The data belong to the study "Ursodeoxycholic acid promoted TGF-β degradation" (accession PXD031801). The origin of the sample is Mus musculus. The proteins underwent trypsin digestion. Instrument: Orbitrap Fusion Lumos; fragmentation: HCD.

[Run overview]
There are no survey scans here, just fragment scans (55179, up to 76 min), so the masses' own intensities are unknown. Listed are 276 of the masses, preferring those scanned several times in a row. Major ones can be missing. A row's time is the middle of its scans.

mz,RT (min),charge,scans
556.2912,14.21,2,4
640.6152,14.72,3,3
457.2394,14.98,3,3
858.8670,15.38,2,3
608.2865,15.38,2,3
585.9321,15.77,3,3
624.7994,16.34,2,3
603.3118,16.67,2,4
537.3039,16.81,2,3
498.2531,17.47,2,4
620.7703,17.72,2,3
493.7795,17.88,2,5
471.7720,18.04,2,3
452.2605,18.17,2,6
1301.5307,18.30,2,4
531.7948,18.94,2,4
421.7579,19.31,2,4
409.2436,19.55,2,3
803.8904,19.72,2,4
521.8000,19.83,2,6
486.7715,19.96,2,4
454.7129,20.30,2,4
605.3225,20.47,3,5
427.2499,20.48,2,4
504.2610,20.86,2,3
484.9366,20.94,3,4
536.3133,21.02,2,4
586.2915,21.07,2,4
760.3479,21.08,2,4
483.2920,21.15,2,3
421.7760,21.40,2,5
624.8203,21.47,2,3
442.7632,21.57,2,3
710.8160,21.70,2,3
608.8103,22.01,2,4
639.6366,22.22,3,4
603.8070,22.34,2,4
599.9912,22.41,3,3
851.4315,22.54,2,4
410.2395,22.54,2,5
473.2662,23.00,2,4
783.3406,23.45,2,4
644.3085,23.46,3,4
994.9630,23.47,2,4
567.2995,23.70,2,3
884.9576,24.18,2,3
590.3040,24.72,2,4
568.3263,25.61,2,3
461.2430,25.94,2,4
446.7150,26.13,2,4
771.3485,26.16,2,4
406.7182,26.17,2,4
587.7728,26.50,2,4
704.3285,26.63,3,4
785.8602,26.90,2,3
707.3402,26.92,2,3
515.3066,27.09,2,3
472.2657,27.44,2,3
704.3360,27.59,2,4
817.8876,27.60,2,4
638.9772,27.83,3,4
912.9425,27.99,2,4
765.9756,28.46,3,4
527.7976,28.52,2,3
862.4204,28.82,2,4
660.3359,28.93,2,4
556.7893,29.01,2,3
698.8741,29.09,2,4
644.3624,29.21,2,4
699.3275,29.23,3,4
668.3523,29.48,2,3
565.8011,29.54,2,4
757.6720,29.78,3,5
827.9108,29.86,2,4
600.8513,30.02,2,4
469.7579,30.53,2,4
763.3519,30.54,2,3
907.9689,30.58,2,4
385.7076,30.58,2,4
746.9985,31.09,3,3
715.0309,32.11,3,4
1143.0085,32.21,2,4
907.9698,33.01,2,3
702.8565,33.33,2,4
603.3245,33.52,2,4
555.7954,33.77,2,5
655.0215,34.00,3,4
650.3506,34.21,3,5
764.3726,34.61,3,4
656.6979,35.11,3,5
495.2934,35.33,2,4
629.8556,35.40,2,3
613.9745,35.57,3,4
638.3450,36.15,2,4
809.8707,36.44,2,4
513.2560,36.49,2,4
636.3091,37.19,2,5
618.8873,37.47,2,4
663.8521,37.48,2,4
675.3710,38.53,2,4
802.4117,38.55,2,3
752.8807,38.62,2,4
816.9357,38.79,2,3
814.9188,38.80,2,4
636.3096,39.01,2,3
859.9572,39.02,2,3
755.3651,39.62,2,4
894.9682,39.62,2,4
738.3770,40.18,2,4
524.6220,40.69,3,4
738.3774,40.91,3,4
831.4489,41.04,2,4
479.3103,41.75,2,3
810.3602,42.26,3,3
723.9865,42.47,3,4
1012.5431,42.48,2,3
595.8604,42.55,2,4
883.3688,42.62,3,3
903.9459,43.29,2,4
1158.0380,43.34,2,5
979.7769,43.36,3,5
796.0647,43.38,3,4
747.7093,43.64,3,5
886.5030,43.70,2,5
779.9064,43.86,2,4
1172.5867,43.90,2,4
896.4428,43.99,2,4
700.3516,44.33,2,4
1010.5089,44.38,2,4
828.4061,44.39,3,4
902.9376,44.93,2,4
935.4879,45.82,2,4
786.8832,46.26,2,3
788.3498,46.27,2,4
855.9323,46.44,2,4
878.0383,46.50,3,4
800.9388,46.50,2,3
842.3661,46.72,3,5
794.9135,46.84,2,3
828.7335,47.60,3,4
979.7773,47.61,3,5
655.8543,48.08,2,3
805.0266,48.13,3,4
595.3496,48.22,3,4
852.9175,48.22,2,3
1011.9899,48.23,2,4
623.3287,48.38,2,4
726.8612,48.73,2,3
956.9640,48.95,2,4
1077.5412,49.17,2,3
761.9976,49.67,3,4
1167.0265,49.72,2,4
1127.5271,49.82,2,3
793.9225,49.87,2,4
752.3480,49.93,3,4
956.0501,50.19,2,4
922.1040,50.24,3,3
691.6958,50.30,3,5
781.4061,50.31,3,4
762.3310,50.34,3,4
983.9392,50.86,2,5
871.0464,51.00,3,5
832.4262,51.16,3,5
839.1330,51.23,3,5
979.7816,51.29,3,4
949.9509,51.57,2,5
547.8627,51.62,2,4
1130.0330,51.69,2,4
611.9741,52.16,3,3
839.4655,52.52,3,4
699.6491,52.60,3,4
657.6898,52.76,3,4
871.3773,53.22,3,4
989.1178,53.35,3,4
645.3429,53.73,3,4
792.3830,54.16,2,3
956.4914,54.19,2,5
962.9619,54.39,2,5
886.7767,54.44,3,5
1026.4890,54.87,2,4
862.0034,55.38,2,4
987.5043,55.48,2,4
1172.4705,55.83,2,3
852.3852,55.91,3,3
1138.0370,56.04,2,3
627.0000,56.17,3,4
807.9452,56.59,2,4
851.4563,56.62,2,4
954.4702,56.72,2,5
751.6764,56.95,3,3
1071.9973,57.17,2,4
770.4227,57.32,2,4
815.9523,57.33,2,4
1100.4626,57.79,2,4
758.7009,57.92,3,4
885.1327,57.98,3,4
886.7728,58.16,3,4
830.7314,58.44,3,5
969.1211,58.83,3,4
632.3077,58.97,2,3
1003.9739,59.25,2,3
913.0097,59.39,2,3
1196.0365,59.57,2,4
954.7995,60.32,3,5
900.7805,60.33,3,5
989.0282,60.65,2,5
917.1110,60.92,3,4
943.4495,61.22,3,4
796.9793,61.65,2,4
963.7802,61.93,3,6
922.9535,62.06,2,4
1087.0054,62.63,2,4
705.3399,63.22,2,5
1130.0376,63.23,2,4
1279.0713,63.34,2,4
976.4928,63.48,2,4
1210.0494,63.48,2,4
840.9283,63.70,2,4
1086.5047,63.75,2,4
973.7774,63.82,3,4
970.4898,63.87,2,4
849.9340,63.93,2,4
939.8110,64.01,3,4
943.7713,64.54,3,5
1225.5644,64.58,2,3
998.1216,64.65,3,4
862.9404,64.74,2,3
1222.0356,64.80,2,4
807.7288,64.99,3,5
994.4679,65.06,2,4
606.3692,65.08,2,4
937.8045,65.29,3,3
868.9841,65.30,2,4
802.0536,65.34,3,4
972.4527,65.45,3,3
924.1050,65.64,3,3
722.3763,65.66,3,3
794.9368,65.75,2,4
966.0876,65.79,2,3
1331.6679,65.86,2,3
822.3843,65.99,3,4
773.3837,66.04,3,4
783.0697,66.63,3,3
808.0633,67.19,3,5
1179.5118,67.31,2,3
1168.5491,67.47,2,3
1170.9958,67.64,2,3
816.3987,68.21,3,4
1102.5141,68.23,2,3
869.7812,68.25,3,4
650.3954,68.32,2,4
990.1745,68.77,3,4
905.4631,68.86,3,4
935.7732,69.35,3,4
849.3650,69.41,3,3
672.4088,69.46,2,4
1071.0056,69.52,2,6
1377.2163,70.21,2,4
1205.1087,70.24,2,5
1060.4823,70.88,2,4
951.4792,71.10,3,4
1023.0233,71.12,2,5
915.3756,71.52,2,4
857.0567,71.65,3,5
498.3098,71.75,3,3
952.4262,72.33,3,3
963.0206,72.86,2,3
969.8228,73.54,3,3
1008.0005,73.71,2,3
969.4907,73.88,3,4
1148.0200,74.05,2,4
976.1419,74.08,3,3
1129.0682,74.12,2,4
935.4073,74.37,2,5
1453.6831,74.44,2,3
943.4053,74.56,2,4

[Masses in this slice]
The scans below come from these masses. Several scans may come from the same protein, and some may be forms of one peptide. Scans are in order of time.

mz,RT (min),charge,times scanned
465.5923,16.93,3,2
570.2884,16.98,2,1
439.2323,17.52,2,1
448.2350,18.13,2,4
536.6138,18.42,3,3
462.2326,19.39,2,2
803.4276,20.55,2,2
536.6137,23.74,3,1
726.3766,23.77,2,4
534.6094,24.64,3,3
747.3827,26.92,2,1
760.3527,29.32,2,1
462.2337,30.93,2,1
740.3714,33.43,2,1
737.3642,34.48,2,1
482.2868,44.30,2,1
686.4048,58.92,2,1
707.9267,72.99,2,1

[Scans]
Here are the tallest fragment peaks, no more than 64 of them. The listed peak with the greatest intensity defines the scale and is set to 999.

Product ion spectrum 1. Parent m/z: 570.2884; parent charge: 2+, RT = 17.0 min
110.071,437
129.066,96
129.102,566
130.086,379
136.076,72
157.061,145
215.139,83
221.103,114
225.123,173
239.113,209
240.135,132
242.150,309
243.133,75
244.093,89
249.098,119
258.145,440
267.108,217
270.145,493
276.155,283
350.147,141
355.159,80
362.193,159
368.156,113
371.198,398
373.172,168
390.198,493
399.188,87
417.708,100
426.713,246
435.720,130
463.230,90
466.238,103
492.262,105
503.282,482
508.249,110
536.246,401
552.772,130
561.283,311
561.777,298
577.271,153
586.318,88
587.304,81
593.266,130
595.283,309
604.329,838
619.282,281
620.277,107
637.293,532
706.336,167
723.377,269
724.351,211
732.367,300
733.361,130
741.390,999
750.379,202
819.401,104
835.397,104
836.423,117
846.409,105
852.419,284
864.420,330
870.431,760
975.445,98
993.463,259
Interpretation: (fo)-QIEHTLNEK
Probability: 0.90
Protein: cAMP-dependent protein kinase catalytic subunit alpha (Prkaca, P05132) (or a close relative)
Peak annotations:
- H immonium, 110.07
- a1, 129.07
- y1-H2O, 129.10
- y1-NH3, 130.09
- b1, 157.06
- int TL, 215.14
- int HT-H2O, 221.10
- int IE-H2O, 225.12
- int HT, 239.11
- a2, 242.15
- int IE, 243.13
- int NE, 244.09
- int EH-H2O, 249.10
- y2-H2O, 258.15
- int EH, 267.11
- b2, 270.15
- y2, 276.16
- int EHT-H2O, 350.15
- y6-H2O²⁺, 362.19
- int EHT, 368.16
- y6²⁺, 371.20
- y3-NH3, 373.17
- y3, 390.20
- b3, 399.19
- y7-H2O²⁺, 426.71
- y7²⁺, 435.72
- int HTLN, 466.24
- y8²⁺, 492.26
- y4, 503.28
- a4, 508.25
- b4, 536.25
- p-H2O²⁺, 561.28
- p-NH3²⁺, 561.78
- y5-H2O, 586.32
- y5-NH3, 587.30
- y5, 604.33
- b5-H2O, 619.28
- b5, 637.29
- y6-H2O, 723.38
- b6-H2O, 732.37
- y6, 741.39
- b6, 750.38
- a7, 836.42
- b7-H2O, 846.41
- y7-H2O, 852.42
- b7, 864.42
- y7, 870.43
- b8-H2O, 975.45
- b8, 993.46

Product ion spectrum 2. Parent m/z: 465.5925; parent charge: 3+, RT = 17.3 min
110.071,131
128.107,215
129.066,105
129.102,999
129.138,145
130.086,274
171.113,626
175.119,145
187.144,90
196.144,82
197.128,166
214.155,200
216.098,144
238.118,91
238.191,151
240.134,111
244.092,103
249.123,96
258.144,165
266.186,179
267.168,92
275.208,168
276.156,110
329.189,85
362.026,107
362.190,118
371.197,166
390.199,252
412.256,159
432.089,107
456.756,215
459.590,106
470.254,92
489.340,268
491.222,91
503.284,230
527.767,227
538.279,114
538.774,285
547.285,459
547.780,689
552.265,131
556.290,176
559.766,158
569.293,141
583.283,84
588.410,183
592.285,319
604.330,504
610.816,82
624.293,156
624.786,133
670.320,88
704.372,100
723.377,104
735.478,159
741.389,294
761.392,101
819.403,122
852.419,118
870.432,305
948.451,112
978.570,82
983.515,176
Compared with scan 1, the neutral mass is about 255.19 Da heavier. Recurring here: that scan's y2, y3, y4, y5, y6, y6²⁺ and y7. Shifted by that mass: scan 1's b1 to 412.26 (b3 here).
Interpretation: (ac)-LKQIEHTLNEK
Probability: 0.85
Could also be: none of these (confidence 0.15)
Protein: cAMP-dependent protein kinase catalytic subunit alpha (Prkaca, P05132) (or a close relative)
Peak annotations:
- H immonium, 110.07
- a1, 128.11
- y1-H2O, 129.10
- y1-NH3, 130.09
- int NE-CO, 216.10
- int NE, 244.09
- y2-H2O, 258.14
- b2-H2O, 266.19
- b2-NH3, 267.17
- y2, 276.16
- y6-H2O²⁺, 362.19
- y6²⁺, 371.20
- y3, 390.20
- b3, 412.26
- p-H2O³⁺, 459.59
- y4, 503.28
- y9-H2O²⁺, 547.29
- y9-NH3²⁺, 547.78
- y9²⁺, 556.29
- y5, 604.33
- y6-H2O, 723.38
- y6, 741.39
- y7-H2O, 852.42
- y7, 870.43
- y8, 983.52

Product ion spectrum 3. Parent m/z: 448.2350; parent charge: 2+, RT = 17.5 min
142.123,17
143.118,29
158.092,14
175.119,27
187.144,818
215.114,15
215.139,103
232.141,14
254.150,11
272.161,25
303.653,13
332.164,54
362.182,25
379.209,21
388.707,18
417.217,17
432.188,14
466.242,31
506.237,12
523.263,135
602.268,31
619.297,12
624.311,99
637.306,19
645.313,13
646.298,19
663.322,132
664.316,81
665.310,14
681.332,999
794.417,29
Interpretation: TLGTGSFGR
Probability: 0.99
Protein: cAMP-dependent protein kinase catalytic subunit alpha (Prkaca, P05132) (or a close relative)
Peak annotations:
- y1-NH3, 158.09
- y1, 175.12
- a2, 187.14
- y2-NH3, 215.11
- b2, 215.14
- y2, 232.14
- b3-H2O, 254.15
- b3, 272.16
- y6-H2O²⁺, 303.65
- y7-H2O²⁺, 332.16
- y3-NH3, 362.18
- y3, 379.21
- y8-H2O²⁺, 388.71
- y4, 466.24
- y5-NH3, 506.24
- y5, 523.26
- y6, 624.31
- y7-H2O, 663.32
- y7, 681.33
- y8, 794.42

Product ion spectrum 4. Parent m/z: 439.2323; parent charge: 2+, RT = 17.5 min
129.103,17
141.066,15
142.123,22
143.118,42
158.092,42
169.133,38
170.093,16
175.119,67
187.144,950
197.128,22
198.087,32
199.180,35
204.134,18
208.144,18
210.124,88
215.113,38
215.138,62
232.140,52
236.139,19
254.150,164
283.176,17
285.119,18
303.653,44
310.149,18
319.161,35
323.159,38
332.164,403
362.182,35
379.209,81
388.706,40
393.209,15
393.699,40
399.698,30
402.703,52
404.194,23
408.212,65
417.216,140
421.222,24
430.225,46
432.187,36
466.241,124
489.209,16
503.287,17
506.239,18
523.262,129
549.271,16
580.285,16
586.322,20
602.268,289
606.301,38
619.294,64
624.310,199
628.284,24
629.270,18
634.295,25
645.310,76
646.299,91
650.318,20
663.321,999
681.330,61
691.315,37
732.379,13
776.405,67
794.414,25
Interpretation: no peptide assigned

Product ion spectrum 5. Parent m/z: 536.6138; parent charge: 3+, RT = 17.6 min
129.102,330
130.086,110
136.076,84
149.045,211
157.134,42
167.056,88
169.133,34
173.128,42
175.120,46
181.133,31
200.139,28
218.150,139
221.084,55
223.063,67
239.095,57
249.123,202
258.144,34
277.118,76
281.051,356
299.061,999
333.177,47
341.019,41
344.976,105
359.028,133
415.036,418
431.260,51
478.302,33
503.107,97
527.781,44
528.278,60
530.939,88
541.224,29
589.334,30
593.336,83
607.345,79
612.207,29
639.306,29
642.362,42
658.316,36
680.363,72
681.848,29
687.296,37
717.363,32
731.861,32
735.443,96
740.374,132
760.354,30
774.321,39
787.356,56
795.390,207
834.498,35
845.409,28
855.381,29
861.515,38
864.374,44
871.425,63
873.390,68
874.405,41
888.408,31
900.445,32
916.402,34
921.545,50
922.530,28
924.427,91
Interpretation: KGS(fo)EQESVKEFLAK
Probability: 0.85
Could also be: none of these (confidence 0.15)
Protein: cAMP-dependent protein kinase catalytic subunit alpha (Prkaca, P05132)
Peak annotations:
- y1-H2O, 129.10
- y1-NH3, 130.09
- y2-H2O, 200.14
- y2, 218.15
- y4, 478.30
- p-NH3³⁺, 530.94
- b5-NH3, 541.22
- y5-H2O, 589.33
- y5, 607.35
- b11²⁺, 639.31
- b6, 687.30
- y13-NH3²⁺, 731.86
- y6, 735.44
- y13²⁺, 740.37
- b7, 774.32
- y7, 834.50
- b8-H2O, 855.38
- b8, 873.39
- y8, 921.55

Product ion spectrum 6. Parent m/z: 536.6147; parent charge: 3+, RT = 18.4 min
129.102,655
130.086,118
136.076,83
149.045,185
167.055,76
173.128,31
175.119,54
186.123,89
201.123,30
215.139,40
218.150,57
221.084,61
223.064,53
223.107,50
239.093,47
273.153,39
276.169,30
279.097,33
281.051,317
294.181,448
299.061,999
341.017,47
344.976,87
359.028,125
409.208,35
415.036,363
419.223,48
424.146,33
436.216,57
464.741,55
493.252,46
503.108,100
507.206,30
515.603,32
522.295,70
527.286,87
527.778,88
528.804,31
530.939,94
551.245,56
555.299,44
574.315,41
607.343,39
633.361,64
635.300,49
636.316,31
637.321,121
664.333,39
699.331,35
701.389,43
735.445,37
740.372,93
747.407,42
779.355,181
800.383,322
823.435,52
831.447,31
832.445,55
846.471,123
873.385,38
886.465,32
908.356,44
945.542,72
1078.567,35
Interpretation: KGSEQES(fo)VKEFLAK
Probability: 0.35
Could also be: none of these (confidence 0.65)
Protein: cAMP-dependent protein kinase catalytic subunit alpha (Prkaca, P05132), if the peptide is right
Peak annotations:
- y1-H2O, 129.10
- y1-NH3, 130.09
- b2, 186.12
- y2-NH3, 201.12
- y2, 218.15
- b3, 273.15
- p-NH3³⁺, 530.94
- y5, 607.34
- y6, 735.45
- y13²⁺, 740.37
- b8, 873.39
- y9, 1078.57

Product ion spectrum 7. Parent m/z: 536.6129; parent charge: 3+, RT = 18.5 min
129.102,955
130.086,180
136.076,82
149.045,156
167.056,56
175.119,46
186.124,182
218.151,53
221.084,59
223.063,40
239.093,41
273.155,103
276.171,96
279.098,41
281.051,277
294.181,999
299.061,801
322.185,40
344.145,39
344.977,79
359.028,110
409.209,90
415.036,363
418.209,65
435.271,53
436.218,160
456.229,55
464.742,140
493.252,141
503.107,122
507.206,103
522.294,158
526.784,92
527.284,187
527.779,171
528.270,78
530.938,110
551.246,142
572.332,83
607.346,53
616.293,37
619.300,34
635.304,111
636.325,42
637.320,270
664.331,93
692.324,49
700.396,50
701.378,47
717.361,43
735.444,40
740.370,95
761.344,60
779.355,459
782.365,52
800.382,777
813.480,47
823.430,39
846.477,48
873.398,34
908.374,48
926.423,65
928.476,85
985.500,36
Interpretation: KGSEQES(fo)VKEFLAK
Probability: 0.30
Could also be: KGS(fo)EQESVKEFLAK (confidence 0.05); none of these (confidence 0.65)
Protein: cAMP-dependent protein kinase catalytic subunit alpha (Prkaca, P05132), if the peptide is right
Peak annotations, taking the likeliest candidate:
- y1-H2O, 129.10
- y1-NH3, 130.09
- b2, 186.12
- y2, 218.15
- b3, 273.16
- p-NH3³⁺, 530.94
- y5, 607.35
- y6, 735.44
- y13²⁺, 740.37
- b8, 873.40

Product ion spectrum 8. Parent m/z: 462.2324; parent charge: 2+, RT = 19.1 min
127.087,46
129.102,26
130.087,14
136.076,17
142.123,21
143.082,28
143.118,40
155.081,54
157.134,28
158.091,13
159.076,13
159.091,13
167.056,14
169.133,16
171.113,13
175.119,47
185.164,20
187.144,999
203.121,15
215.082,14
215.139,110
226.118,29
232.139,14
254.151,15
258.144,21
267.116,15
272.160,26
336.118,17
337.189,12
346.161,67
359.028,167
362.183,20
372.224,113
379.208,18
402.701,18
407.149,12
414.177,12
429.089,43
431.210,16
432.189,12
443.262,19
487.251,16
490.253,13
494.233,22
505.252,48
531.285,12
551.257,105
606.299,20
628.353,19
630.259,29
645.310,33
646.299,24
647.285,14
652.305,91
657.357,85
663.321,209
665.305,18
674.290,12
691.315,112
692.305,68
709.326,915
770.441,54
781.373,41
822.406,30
Relative to scan 3, this peptide measures about 27.99 Da heavier. Recurring here: scan 3's b2, b3, y1, y2 and y3. Shifted by that mass: scan 3's y4 to 494.23, y5 to 551.26, y6 to 652.31, y7 to 709.33, y8 to 822.41.
Interpretation: TLGTGS(fo)FGR
Probability: 0.90
Protein: cAMP-dependent protein kinase catalytic subunit alpha (Prkaca, P05132) (or a close relative)
Peak annotations:
- int LG-CO, 143.12
- y1-NH3, 158.09
- int GT, 159.08
- int LG, 171.11
- y1, 175.12
- a2, 187.14
- b2, 215.14
- y2, 232.14
- b3-H2O, 254.15
- b3, 272.16
- y7-H2O²⁺, 346.16
- y3-NH3, 362.18
- y3, 379.21
- y8-H2O²⁺, 402.70
- y4, 494.23
- y5, 551.26
- y6, 652.31
- y7-H2O, 691.32
- y7-NH3, 692.31
- y7, 709.33
- y8, 822.41

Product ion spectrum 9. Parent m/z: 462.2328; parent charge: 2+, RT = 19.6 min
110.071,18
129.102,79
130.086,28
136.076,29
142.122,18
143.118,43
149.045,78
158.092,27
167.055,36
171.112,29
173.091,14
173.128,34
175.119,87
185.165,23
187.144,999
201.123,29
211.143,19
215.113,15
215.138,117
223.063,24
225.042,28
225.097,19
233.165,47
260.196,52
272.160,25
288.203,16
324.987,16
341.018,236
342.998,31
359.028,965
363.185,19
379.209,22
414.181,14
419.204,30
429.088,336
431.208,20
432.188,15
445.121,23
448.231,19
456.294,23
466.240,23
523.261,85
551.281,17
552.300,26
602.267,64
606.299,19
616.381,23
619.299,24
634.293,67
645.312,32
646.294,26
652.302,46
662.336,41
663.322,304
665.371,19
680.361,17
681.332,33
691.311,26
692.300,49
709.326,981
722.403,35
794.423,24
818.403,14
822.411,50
Same precursor as scan 8. A modification may sit on another residue here, which would move the fragments between the two sites. Shared peaks include that scan's b2, b3, y1, y3, y6, y7 and y8.
Interpretation: TLGT(fo)GSFGR
Probability: 0.90
Protein: cAMP-dependent protein kinase catalytic subunit alpha (Prkaca, P05132) (or a close relative)
Peak annotations:
- int LG-CO, 143.12
- y1-NH3, 158.09
- int LG, 171.11
- y1, 175.12
- a2, 187.14
- y2-NH3, 215.11
- b2, 215.14
- b3, 272.16
- y3, 379.21
- y4-H2O, 448.23
- y4, 466.24
- y5, 523.26
- y6-H2O, 634.29
- y6, 652.30
- y7-H2O, 691.31
- y7-NH3, 692.30
- y7, 709.33
- y8, 822.41

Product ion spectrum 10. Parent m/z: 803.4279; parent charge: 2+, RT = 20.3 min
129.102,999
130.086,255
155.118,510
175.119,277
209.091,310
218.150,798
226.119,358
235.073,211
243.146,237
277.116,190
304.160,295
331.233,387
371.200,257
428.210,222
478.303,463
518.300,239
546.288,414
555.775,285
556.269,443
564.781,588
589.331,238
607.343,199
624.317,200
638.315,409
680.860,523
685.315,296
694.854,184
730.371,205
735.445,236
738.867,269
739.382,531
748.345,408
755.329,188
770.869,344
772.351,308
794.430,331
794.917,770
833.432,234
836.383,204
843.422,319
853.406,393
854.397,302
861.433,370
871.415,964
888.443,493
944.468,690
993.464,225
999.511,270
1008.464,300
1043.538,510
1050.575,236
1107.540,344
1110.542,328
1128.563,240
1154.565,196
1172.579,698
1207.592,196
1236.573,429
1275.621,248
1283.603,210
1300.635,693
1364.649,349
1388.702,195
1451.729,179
Interpretation: (+26)-KGSEQESVKEFLAK
Probability: 0.30
Could also be: none of these (confidence 0.70)
Protein: cAMP-dependent protein kinase catalytic subunit alpha (Prkaca, P05132), if the peptide is right
Peak annotations:
- y1-H2O, 129.10
- y1-NH3, 130.09
- b1, 155.12
- y2, 218.15
- int EF, 277.12
- y3, 331.23
- b4, 428.21
- y4, 478.30
- int KEFL, 518.30
- b10-H2O²⁺, 555.78
- b5, 556.27
- b10²⁺, 564.78
- y5-H2O, 589.33
- y5, 607.34
- b11²⁺, 638.32
- b6, 685.32
- b12²⁺, 694.85
- b13²⁺, 730.37
- y6, 735.45
- b7-NH3, 755.33
- b7, 772.35
- p-H2O²⁺, 794.43
- p-NH3²⁺, 794.92
- a8, 843.42
- b8-H2O, 853.41
- b8-NH3, 854.40
- b8, 871.42
- b9, 999.51
- y9, 1050.58
- b10-H2O, 1110.54
- b10, 1128.56
- b11, 1275.62
- b12, 1388.70
- y13, 1451.73

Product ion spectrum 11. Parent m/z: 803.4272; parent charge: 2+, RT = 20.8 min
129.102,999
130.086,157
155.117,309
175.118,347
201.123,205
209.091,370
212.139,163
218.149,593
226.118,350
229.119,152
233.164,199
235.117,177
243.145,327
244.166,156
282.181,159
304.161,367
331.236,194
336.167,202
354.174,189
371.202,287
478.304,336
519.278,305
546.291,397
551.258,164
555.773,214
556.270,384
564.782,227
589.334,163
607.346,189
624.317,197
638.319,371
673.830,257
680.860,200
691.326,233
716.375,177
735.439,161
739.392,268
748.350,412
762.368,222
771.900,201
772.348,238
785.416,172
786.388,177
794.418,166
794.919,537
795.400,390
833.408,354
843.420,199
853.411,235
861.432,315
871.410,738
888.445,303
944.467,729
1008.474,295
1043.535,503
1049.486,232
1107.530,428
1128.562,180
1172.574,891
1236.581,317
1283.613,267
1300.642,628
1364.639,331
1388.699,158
Interpretation: unknown

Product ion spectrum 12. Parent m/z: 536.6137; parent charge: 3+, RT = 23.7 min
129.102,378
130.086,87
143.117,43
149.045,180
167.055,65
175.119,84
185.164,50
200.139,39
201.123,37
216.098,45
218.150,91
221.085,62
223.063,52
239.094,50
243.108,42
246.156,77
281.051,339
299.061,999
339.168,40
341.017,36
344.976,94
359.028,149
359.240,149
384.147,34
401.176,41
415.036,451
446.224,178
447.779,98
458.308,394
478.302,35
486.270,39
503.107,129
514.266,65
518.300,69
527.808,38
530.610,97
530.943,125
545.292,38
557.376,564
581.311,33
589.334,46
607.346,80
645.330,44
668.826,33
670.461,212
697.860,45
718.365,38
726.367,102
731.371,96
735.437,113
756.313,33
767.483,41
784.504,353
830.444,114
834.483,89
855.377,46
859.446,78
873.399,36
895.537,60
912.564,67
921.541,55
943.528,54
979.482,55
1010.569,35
Interpretation: (fo)-KGSEQESVKEFLAK
Probability: 0.45
Could also be: K(fo)GSEQESVKEFLAK (confidence 0.40); none of these (confidence 0.15)
Protein: cAMP-dependent protein kinase catalytic subunit alpha (Prkaca, P05132), if the peptide is right
Peak annotations, taking the likeliest candidate:
- a1, 129.10
- y1-NH3, 130.09
- y2-H2O, 200.14
- y2-NH3, 201.12
- y2, 218.15
- y4, 478.30
- int KEFL, 518.30
- p-H2O³⁺, 530.61
- p-NH3³⁺, 530.94
- y10-NH3²⁺, 581.31
- y5-H2O, 589.33
- y5, 607.35
- y12²⁺, 697.86
- y13²⁺, 726.37
- b13²⁺, 731.37
- y6, 735.44
- b7-H2O, 756.31
- b8-H2O, 855.38
- b8, 873.40
- y8, 921.54

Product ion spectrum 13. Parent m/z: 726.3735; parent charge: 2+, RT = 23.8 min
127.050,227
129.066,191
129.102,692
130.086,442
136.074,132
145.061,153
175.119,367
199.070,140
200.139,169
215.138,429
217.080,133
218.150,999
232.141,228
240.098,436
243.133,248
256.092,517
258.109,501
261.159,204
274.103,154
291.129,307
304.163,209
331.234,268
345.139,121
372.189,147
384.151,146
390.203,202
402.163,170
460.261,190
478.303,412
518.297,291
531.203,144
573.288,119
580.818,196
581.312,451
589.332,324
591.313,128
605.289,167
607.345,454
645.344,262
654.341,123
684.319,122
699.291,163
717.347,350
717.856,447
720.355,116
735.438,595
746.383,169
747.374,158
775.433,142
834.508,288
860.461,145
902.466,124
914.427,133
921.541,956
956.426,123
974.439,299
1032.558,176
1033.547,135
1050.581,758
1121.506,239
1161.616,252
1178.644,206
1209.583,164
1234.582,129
Against scan 5, the neutral mass is about 156.09 Da lighter. Recurring here: that scan's y2, y4, y5, y6, y7 and y8. Shifted by that mass: scan 5's b6 to 531.20 (b5 here).
Interpretation: GSEQESVKEFLAK
Probability: 0.99
Protein: cAMP-dependent protein kinase catalytic subunit alpha (Prkaca, P05132)
Peak annotations:
- b2-H2O, 127.05
- y1-H2O, 129.10
- y1-NH3, 130.09
- b2, 145.06
- int SE-H2O, 199.07
- y2-H2O, 200.14
- int SE, 217.08
- y2, 218.15
- int EQ-H2O, 240.10
- b3-H2O, 256.09
- int EQ, 258.11
- int FL, 261.16
- b3, 274.10
- y3, 331.23
- int SEQ, 345.14
- int EFL-H2O, 372.19
- b4-H2O, 384.15
- int EFL, 390.20
- b4, 402.16
- y4, 478.30
- int KEFL, 518.30
- b5, 531.20
- y10-H2O²⁺, 580.82
- y10-NH3²⁺, 581.31
- y5-H2O, 589.33
- y5, 607.35
- y11-H2O²⁺, 645.34
- y11²⁺, 654.34
- b7-H2O, 699.29
- p-NH3²⁺, 717.86
- y6, 735.44
- y7, 834.51
- y8, 921.54
- b9-H2O, 956.43
- b9, 974.44
- y9-NH3, 1033.55
- y9, 1050.58
- b10, 1121.51
- y10-NH3, 1161.62
- y10, 1178.64
- b11, 1234.58

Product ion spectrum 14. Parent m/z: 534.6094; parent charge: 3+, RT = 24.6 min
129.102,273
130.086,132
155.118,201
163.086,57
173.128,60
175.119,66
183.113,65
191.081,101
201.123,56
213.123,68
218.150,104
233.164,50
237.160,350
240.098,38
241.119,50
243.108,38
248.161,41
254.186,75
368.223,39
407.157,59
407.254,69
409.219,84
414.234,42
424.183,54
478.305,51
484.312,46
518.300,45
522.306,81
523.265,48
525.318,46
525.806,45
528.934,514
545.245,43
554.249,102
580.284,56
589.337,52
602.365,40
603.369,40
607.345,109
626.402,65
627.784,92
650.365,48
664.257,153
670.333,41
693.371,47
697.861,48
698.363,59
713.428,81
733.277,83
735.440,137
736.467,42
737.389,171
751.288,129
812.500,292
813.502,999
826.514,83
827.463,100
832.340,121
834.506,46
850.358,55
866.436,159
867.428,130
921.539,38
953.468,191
Against scan 5, this peptide measures about 6.01 Da lighter. The peaks in common include scan 5's y2, y4, y5, y6, y7 and y8.
Interpretation: KGSEQESVKEFLAK plus a sodium ion in place of a proton (+21.982 Da), site not determined
Probability: 0.90
Protein: cAMP-dependent protein kinase catalytic subunit alpha (Prkaca, P05132)
Peak annotations:
- y1-H2O, 129.10
- y1-NH3, 130.09
- y2-NH3, 201.12
- y2, 218.15
- y6²⁺, 368.22
- b4-NH3, 407.16
- b4, 424.18
- y4, 478.31
- int KEFL, 518.30
- p-NH3³⁺, 528.93
- b10-NH3²⁺, 554.25
- y5-H2O, 589.34
- y5, 607.35
- b11-NH3²⁺, 627.78
- b6-NH3, 664.26
- y6, 735.44
- b7-NH3, 751.29
- y7, 834.51
- b8-NH3, 850.36
- y8, 921.54

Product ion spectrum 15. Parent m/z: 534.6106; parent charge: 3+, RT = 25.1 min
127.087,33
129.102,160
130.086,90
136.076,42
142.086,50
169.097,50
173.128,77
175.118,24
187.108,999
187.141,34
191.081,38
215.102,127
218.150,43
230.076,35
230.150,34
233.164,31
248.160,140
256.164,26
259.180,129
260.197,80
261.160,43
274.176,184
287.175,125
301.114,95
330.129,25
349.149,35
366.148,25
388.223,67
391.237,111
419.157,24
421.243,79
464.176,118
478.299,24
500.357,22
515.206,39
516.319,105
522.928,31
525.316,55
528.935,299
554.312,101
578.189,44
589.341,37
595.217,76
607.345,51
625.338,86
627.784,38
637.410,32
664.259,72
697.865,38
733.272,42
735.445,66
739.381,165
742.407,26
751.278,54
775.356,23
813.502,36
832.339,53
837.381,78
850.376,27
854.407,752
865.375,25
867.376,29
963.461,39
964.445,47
Interpretation: KGSEQESVKEFLAK with a sodium ion in place of a proton (+21.982 Da); the site is not settled
Probability: 0.40
Could also be: none of these (confidence 0.60)
Protein: cAMP-dependent protein kinase catalytic subunit alpha (Prkaca, P05132), if the peptide is right
Peak annotations:
- y1-H2O, 129.10
- y1-NH3, 130.09
- b2-NH3, 169.10
- y2, 218.15
- y4, 478.30
- p-NH3³⁺, 528.94
- y5-H2O, 589.34
- y5, 607.35
- b11-NH3²⁺, 627.78
- b6-NH3, 664.26
- y6, 735.45
- b7-NH3, 751.28
- b8, 867.38

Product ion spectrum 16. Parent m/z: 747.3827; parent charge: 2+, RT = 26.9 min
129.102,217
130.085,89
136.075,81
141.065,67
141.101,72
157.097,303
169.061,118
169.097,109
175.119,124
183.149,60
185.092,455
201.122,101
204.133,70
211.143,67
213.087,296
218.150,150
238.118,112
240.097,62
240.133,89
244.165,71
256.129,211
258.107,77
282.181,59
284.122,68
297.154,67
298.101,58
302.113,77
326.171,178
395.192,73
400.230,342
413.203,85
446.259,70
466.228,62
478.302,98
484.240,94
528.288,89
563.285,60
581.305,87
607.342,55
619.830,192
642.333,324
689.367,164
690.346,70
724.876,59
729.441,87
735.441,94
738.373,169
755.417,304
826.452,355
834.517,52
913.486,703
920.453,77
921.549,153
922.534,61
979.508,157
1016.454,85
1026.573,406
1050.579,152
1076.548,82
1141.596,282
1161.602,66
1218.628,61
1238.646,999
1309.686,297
Against scan 13, the neutral mass is about 42.02 Da heavier. Shared peaks include that scan's y2, y4, y5, y6, y7, y8 and y9. Shifted by that mass: scan 13's b9 to 1016.45.
Interpretation: (ac)-GSEQESVKEFLAK
Probability: 0.80
Could also be: none of these (confidence 0.20)
Protein: cAMP-dependent protein kinase catalytic subunit alpha (Prkaca, P05132), if the peptide is right
Peak annotations:
- y1-H2O, 129.10
- y1-NH3, 130.09
- b2-H2O, 169.06
- y2-NH3, 201.12
- y2, 218.15
- b3-H2O, 298.10
- y4, 478.30
- y10-NH3²⁺, 581.31
- y5, 607.34
- y6, 735.44
- p-H2O²⁺, 738.37
- y7, 834.52
- y8, 921.55
- b9, 1016.45
- y9, 1050.58
- y10-NH3, 1161.60

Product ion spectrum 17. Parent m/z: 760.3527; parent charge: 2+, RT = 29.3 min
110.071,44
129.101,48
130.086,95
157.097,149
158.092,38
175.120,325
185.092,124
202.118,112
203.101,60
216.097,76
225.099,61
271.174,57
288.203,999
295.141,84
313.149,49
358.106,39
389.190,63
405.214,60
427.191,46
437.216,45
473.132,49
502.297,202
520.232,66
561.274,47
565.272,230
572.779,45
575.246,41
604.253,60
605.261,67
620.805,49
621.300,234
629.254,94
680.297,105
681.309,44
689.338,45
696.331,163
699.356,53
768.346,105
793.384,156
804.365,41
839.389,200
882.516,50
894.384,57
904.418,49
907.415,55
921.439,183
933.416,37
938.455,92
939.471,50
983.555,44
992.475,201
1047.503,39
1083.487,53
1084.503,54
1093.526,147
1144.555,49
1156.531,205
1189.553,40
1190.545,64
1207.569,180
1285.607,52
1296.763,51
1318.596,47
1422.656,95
Interpretation: PSQNTAQLDQFDR
Probability: 0.90
Protein: cAMP-dependent protein kinase catalytic subunit alpha (Prkaca, P05132)
Peak annotations:
- a2, 157.10
- y1-NH3, 158.09
- y1, 175.12
- b2, 185.09
- b3-H2O, 295.14
- b3, 313.15
- b4, 427.19
- y3, 437.22
- y4, 565.27
- y5, 680.30
- y6, 793.38
- y7-NH3, 904.42
- y7, 921.44
- y8, 992.48
- y9, 1093.53
- y10-H2O, 1189.55
- y10-NH3, 1190.55
- y10, 1207.57
- y11-NH3, 1318.60
- y12, 1422.66

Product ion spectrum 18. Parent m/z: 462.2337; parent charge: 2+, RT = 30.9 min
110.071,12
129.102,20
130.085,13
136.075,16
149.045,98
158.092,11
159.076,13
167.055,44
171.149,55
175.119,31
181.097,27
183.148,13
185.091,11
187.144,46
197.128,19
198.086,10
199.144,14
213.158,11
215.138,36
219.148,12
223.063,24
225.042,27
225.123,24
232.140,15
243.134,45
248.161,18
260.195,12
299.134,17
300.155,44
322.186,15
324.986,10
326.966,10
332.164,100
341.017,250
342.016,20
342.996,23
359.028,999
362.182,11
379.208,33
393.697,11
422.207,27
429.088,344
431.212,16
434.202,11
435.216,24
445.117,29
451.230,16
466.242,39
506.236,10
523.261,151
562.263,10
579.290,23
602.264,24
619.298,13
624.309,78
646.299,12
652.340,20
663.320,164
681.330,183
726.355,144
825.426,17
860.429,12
The same precursor as scan 9, but 11 min later. A modification may sit on another residue here, which would move the fragments between the two sites. The peaks in common include that scan's y1, y3, y4 and y5.
Interpretation: (fo)-TLGTGSFGR
Probability: 0.80
Could also be: T(fo)LGTGSFGR (confidence 0.05)
Protein: cAMP-dependent protein kinase catalytic subunit alpha (Prkaca, P05132) (or a close relative)
Peak annotations, taking the likeliest candidate:
- y1-NH3, 158.09
- y1, 175.12
- a2, 215.14
- b2-H2O, 225.12
- y2, 232.14
- b2, 243.13
- b3, 300.16
- y7-H2O²⁺, 332.16
- y3-NH3, 362.18
- y3, 379.21
- y4, 466.24
- y5-NH3, 506.24
- y5, 523.26
- y6, 624.31
- y7-H2O, 663.32
- y7, 681.33

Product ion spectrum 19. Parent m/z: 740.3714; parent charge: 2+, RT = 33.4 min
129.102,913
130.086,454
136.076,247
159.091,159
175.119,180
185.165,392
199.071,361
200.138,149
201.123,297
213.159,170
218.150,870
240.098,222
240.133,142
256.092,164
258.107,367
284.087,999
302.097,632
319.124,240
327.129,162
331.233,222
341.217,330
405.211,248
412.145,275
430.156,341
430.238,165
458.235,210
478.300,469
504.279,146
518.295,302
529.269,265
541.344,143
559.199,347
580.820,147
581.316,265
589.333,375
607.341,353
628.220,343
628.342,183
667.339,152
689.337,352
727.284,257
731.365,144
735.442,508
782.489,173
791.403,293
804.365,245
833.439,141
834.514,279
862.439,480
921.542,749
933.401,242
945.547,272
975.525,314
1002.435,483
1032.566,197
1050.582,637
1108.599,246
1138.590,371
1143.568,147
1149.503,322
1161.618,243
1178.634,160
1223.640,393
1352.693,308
Against scan 13, the neutral mass is about 28.00 Da heavier. The peaks in common include that scan's y3, y4, y5, y6, y7, y8, y9 and y10. Shifted by that mass: that scan's b3 to 302.10, b4 to 430.16, b5 to 559.20, b9 to 1002.44, b10 to 1149.50.
Interpretation: (fo)-GSEQESVKEFLAK
Probability: 0.80
Could also be: GS(fo)EQESVKEFLAK (confidence 0.05)
Protein: cAMP-dependent protein kinase catalytic subunit alpha (Prkaca, P05132)
Peak annotations, taking the likeliest candidate:
- y1-H2O, 129.10
- y1-NH3, 130.09
- y2-H2O, 200.14
- y2-NH3, 201.12
- y2, 218.15
- int EQ-H2O, 240.10
- int EQ, 258.11
- b3-H2O, 284.09
- b3, 302.10
- y3, 331.23
- int KEF, 405.21
- b4-H2O, 412.15
- b4, 430.16
- y4, 478.30
- int VKEF, 504.28
- int KEFL, 518.30
- b5, 559.20
- y10-H2O²⁺, 580.82
- y5-H2O, 589.33
- y5, 607.34
- b6-H2O, 628.22
- b7-H2O, 727.28
- p-H2O²⁺, 731.37
- y6, 735.44
- y7, 834.51
- y8, 921.54
- b9, 1002.44
- y9-H2O, 1032.57
- y9, 1050.58
- b10, 1149.50
- y10-NH3, 1161.62
- y10, 1178.63

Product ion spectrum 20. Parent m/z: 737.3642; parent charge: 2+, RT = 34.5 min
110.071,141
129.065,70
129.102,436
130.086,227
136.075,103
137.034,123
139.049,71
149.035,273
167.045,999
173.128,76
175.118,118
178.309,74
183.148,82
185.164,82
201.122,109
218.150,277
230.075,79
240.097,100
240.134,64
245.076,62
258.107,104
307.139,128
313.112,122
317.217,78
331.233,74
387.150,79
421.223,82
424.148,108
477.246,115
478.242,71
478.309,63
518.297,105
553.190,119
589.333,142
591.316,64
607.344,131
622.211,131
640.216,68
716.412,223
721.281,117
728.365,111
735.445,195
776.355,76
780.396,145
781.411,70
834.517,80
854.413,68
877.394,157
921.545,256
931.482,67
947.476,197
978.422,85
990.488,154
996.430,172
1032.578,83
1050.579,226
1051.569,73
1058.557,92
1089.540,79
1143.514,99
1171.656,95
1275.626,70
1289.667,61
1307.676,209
Interpretation: unassigned

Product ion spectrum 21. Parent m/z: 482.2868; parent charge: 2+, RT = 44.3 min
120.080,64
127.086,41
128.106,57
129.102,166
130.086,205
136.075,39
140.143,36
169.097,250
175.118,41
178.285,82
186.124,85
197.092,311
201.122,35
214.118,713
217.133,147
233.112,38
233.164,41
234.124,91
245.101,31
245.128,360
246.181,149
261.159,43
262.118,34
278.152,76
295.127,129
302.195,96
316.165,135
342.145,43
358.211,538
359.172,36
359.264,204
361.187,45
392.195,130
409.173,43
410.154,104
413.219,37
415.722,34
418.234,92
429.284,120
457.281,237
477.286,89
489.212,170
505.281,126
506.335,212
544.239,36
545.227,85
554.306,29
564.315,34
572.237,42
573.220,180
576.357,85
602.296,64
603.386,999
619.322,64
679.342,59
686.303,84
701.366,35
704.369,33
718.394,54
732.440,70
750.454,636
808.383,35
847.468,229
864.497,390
Interpretation: VNFPFLVK
Probability: 0.99
Protein: cAMP-dependent protein kinase catalytic subunit alpha (Prkaca, P05132)
Peak annotations:
- F immonium, 120.08
- y1-H2O, 129.10
- y1-NH3, 130.09
- a2, 186.12
- b2-NH3, 197.09
- b2, 214.12
- int FP-CO, 217.13
- int FL-CO, 233.16
- int NF-CO, 234.12
- int FP, 245.13
- y2, 246.18
- int FL, 261.16
- int NF, 262.12
- y5²⁺, 302.20
- int PFL, 358.21
- int NFP, 359.17
- y3, 359.26
- b3, 361.19
- int FPF, 392.20
- int PFLV, 457.28
- int FPFL, 505.28
- y4, 506.34
- y5, 603.39
- b6-NH3, 701.37
- b6, 718.39
- y6, 750.45
- y7-NH3, 847.47
- y7, 864.50

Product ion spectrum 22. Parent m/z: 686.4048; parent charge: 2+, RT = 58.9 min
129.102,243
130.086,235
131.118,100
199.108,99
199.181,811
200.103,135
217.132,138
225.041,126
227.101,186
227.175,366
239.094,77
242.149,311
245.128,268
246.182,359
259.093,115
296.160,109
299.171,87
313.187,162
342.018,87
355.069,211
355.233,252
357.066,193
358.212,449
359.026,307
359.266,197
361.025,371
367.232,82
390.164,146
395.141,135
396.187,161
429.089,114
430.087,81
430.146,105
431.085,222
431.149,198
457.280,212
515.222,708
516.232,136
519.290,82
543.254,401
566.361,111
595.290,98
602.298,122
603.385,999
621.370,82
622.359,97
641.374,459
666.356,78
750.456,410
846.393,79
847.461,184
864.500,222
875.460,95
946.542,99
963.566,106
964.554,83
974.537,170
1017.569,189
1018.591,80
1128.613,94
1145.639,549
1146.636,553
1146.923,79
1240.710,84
Interpretation: no confident match

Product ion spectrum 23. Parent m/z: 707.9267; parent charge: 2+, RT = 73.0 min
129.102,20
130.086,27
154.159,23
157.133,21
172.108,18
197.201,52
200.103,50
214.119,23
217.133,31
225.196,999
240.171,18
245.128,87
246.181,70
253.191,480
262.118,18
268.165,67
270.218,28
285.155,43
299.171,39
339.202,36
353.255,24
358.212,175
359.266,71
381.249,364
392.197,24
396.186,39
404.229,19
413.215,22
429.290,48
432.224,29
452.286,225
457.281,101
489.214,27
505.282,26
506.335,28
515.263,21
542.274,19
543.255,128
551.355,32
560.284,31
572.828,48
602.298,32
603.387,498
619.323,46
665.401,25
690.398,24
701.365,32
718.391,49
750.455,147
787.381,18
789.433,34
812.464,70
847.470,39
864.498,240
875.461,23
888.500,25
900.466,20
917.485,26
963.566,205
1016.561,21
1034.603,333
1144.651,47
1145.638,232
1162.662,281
Compared with scan 21, this peptide measures about 451.28 Da heavier. Recurring here: scan 21's y2, y3, y4, y5, y6 and y7. Moved by the same mass: scan 21's b2 to 665.40 (b6 here), b3 to 812.46 (b7 here).
Interpretation: (+26)-ILQAVNFPFLVK
Probability: 0.85
Could also be: none of these (confidence 0.15)
Protein: cAMP-dependent protein kinase catalytic subunit alpha (Prkaca, P05132)
Peak annotations:
- y1-H2O, 129.10
- y1-NH3, 130.09
- int QA-CO, 172.11
- int QA, 200.10
- int VN, 214.12
- int FP-CO, 217.13
- a2, 225.20
- int FP, 245.13
- y2, 246.18
- b2, 253.19
- int NF, 262.12
- int AVN, 285.16
- int QAV, 299.17
- a3, 353.26
- int PFL, 358.21
- y3, 359.27
- b3, 381.25
- int FPF, 392.20
- int QAVN, 413.22
- int AVNF, 432.22
- b4, 452.29
- int PFLV, 457.28
- int FPFL, 505.28
- y4, 506.34
- b5, 551.36
- y5, 603.39
- b6, 665.40
- y6, 750.46
- b7, 812.46
- y7-NH3, 847.47
- y7, 864.50
- y8, 963.57
- y9, 1034.60
- y10-NH3, 1145.64
- y10, 1162.66

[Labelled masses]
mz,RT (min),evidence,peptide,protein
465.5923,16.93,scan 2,(ac)-LKQIEHTLNEK,Prkaca (or a close relative)
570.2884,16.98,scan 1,(fo)-QIEHTLNEK,Prkaca (or a close relative)
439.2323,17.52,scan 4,unlabelled,-
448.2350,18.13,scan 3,TLGTGSFGR,Prkaca (or a close relative)
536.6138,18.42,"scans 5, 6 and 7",KGS(fo)EQESVKEFLAK,Prkaca
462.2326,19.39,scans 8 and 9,TLGT(fo)GSFGR,Prkaca (or a close relative)
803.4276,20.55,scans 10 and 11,(+26)-KGSEQESVKEFLAK (only a guess),"Prkaca, if the peptide is right"
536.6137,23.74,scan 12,(fo)-KGSEQESVKEFLAK (only a guess),"Prkaca, if the peptide is right"
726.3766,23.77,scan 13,GSEQESVKEFLAK,Prkaca
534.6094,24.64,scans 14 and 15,KGSEQESVKEFLAK with a sodium ion in place of a proton (+21.982 Da); the site is not settled,Prkaca
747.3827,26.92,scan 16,(ac)-GSEQESVKEFLAK (uncertain),"Prkaca, if the peptide is right"
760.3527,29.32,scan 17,PSQNTAQLDQFDR,Prkaca
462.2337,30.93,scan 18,(fo)-TLGTGSFGR (site uncertain),Prkaca (or a close relative)
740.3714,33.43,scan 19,(fo)-GSEQESVKEFLAK (site uncertain),Prkaca
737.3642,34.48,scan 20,unlabelled,-
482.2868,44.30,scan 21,VNFPFLVK,Prkaca
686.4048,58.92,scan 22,unlabelled,-
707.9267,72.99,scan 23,(+26)-ILQAVNFPFLVK,Prkaca

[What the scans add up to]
- Scans 1, 2, 3, 5, 8, 9, 13, 14, 17, 18, 19, 21 and 23: 8 peptides of cAMP-dependent protein kinase catalytic subunit alpha (Prkaca, P05132). These scans cover residues 9-22, 34-46, 49-57, 83-93 and 95-106 of its 351 residues. 3 of the peptides could also come from a close relative. Scans 6, 7, 10, 12, 15 and 16 may belong here too.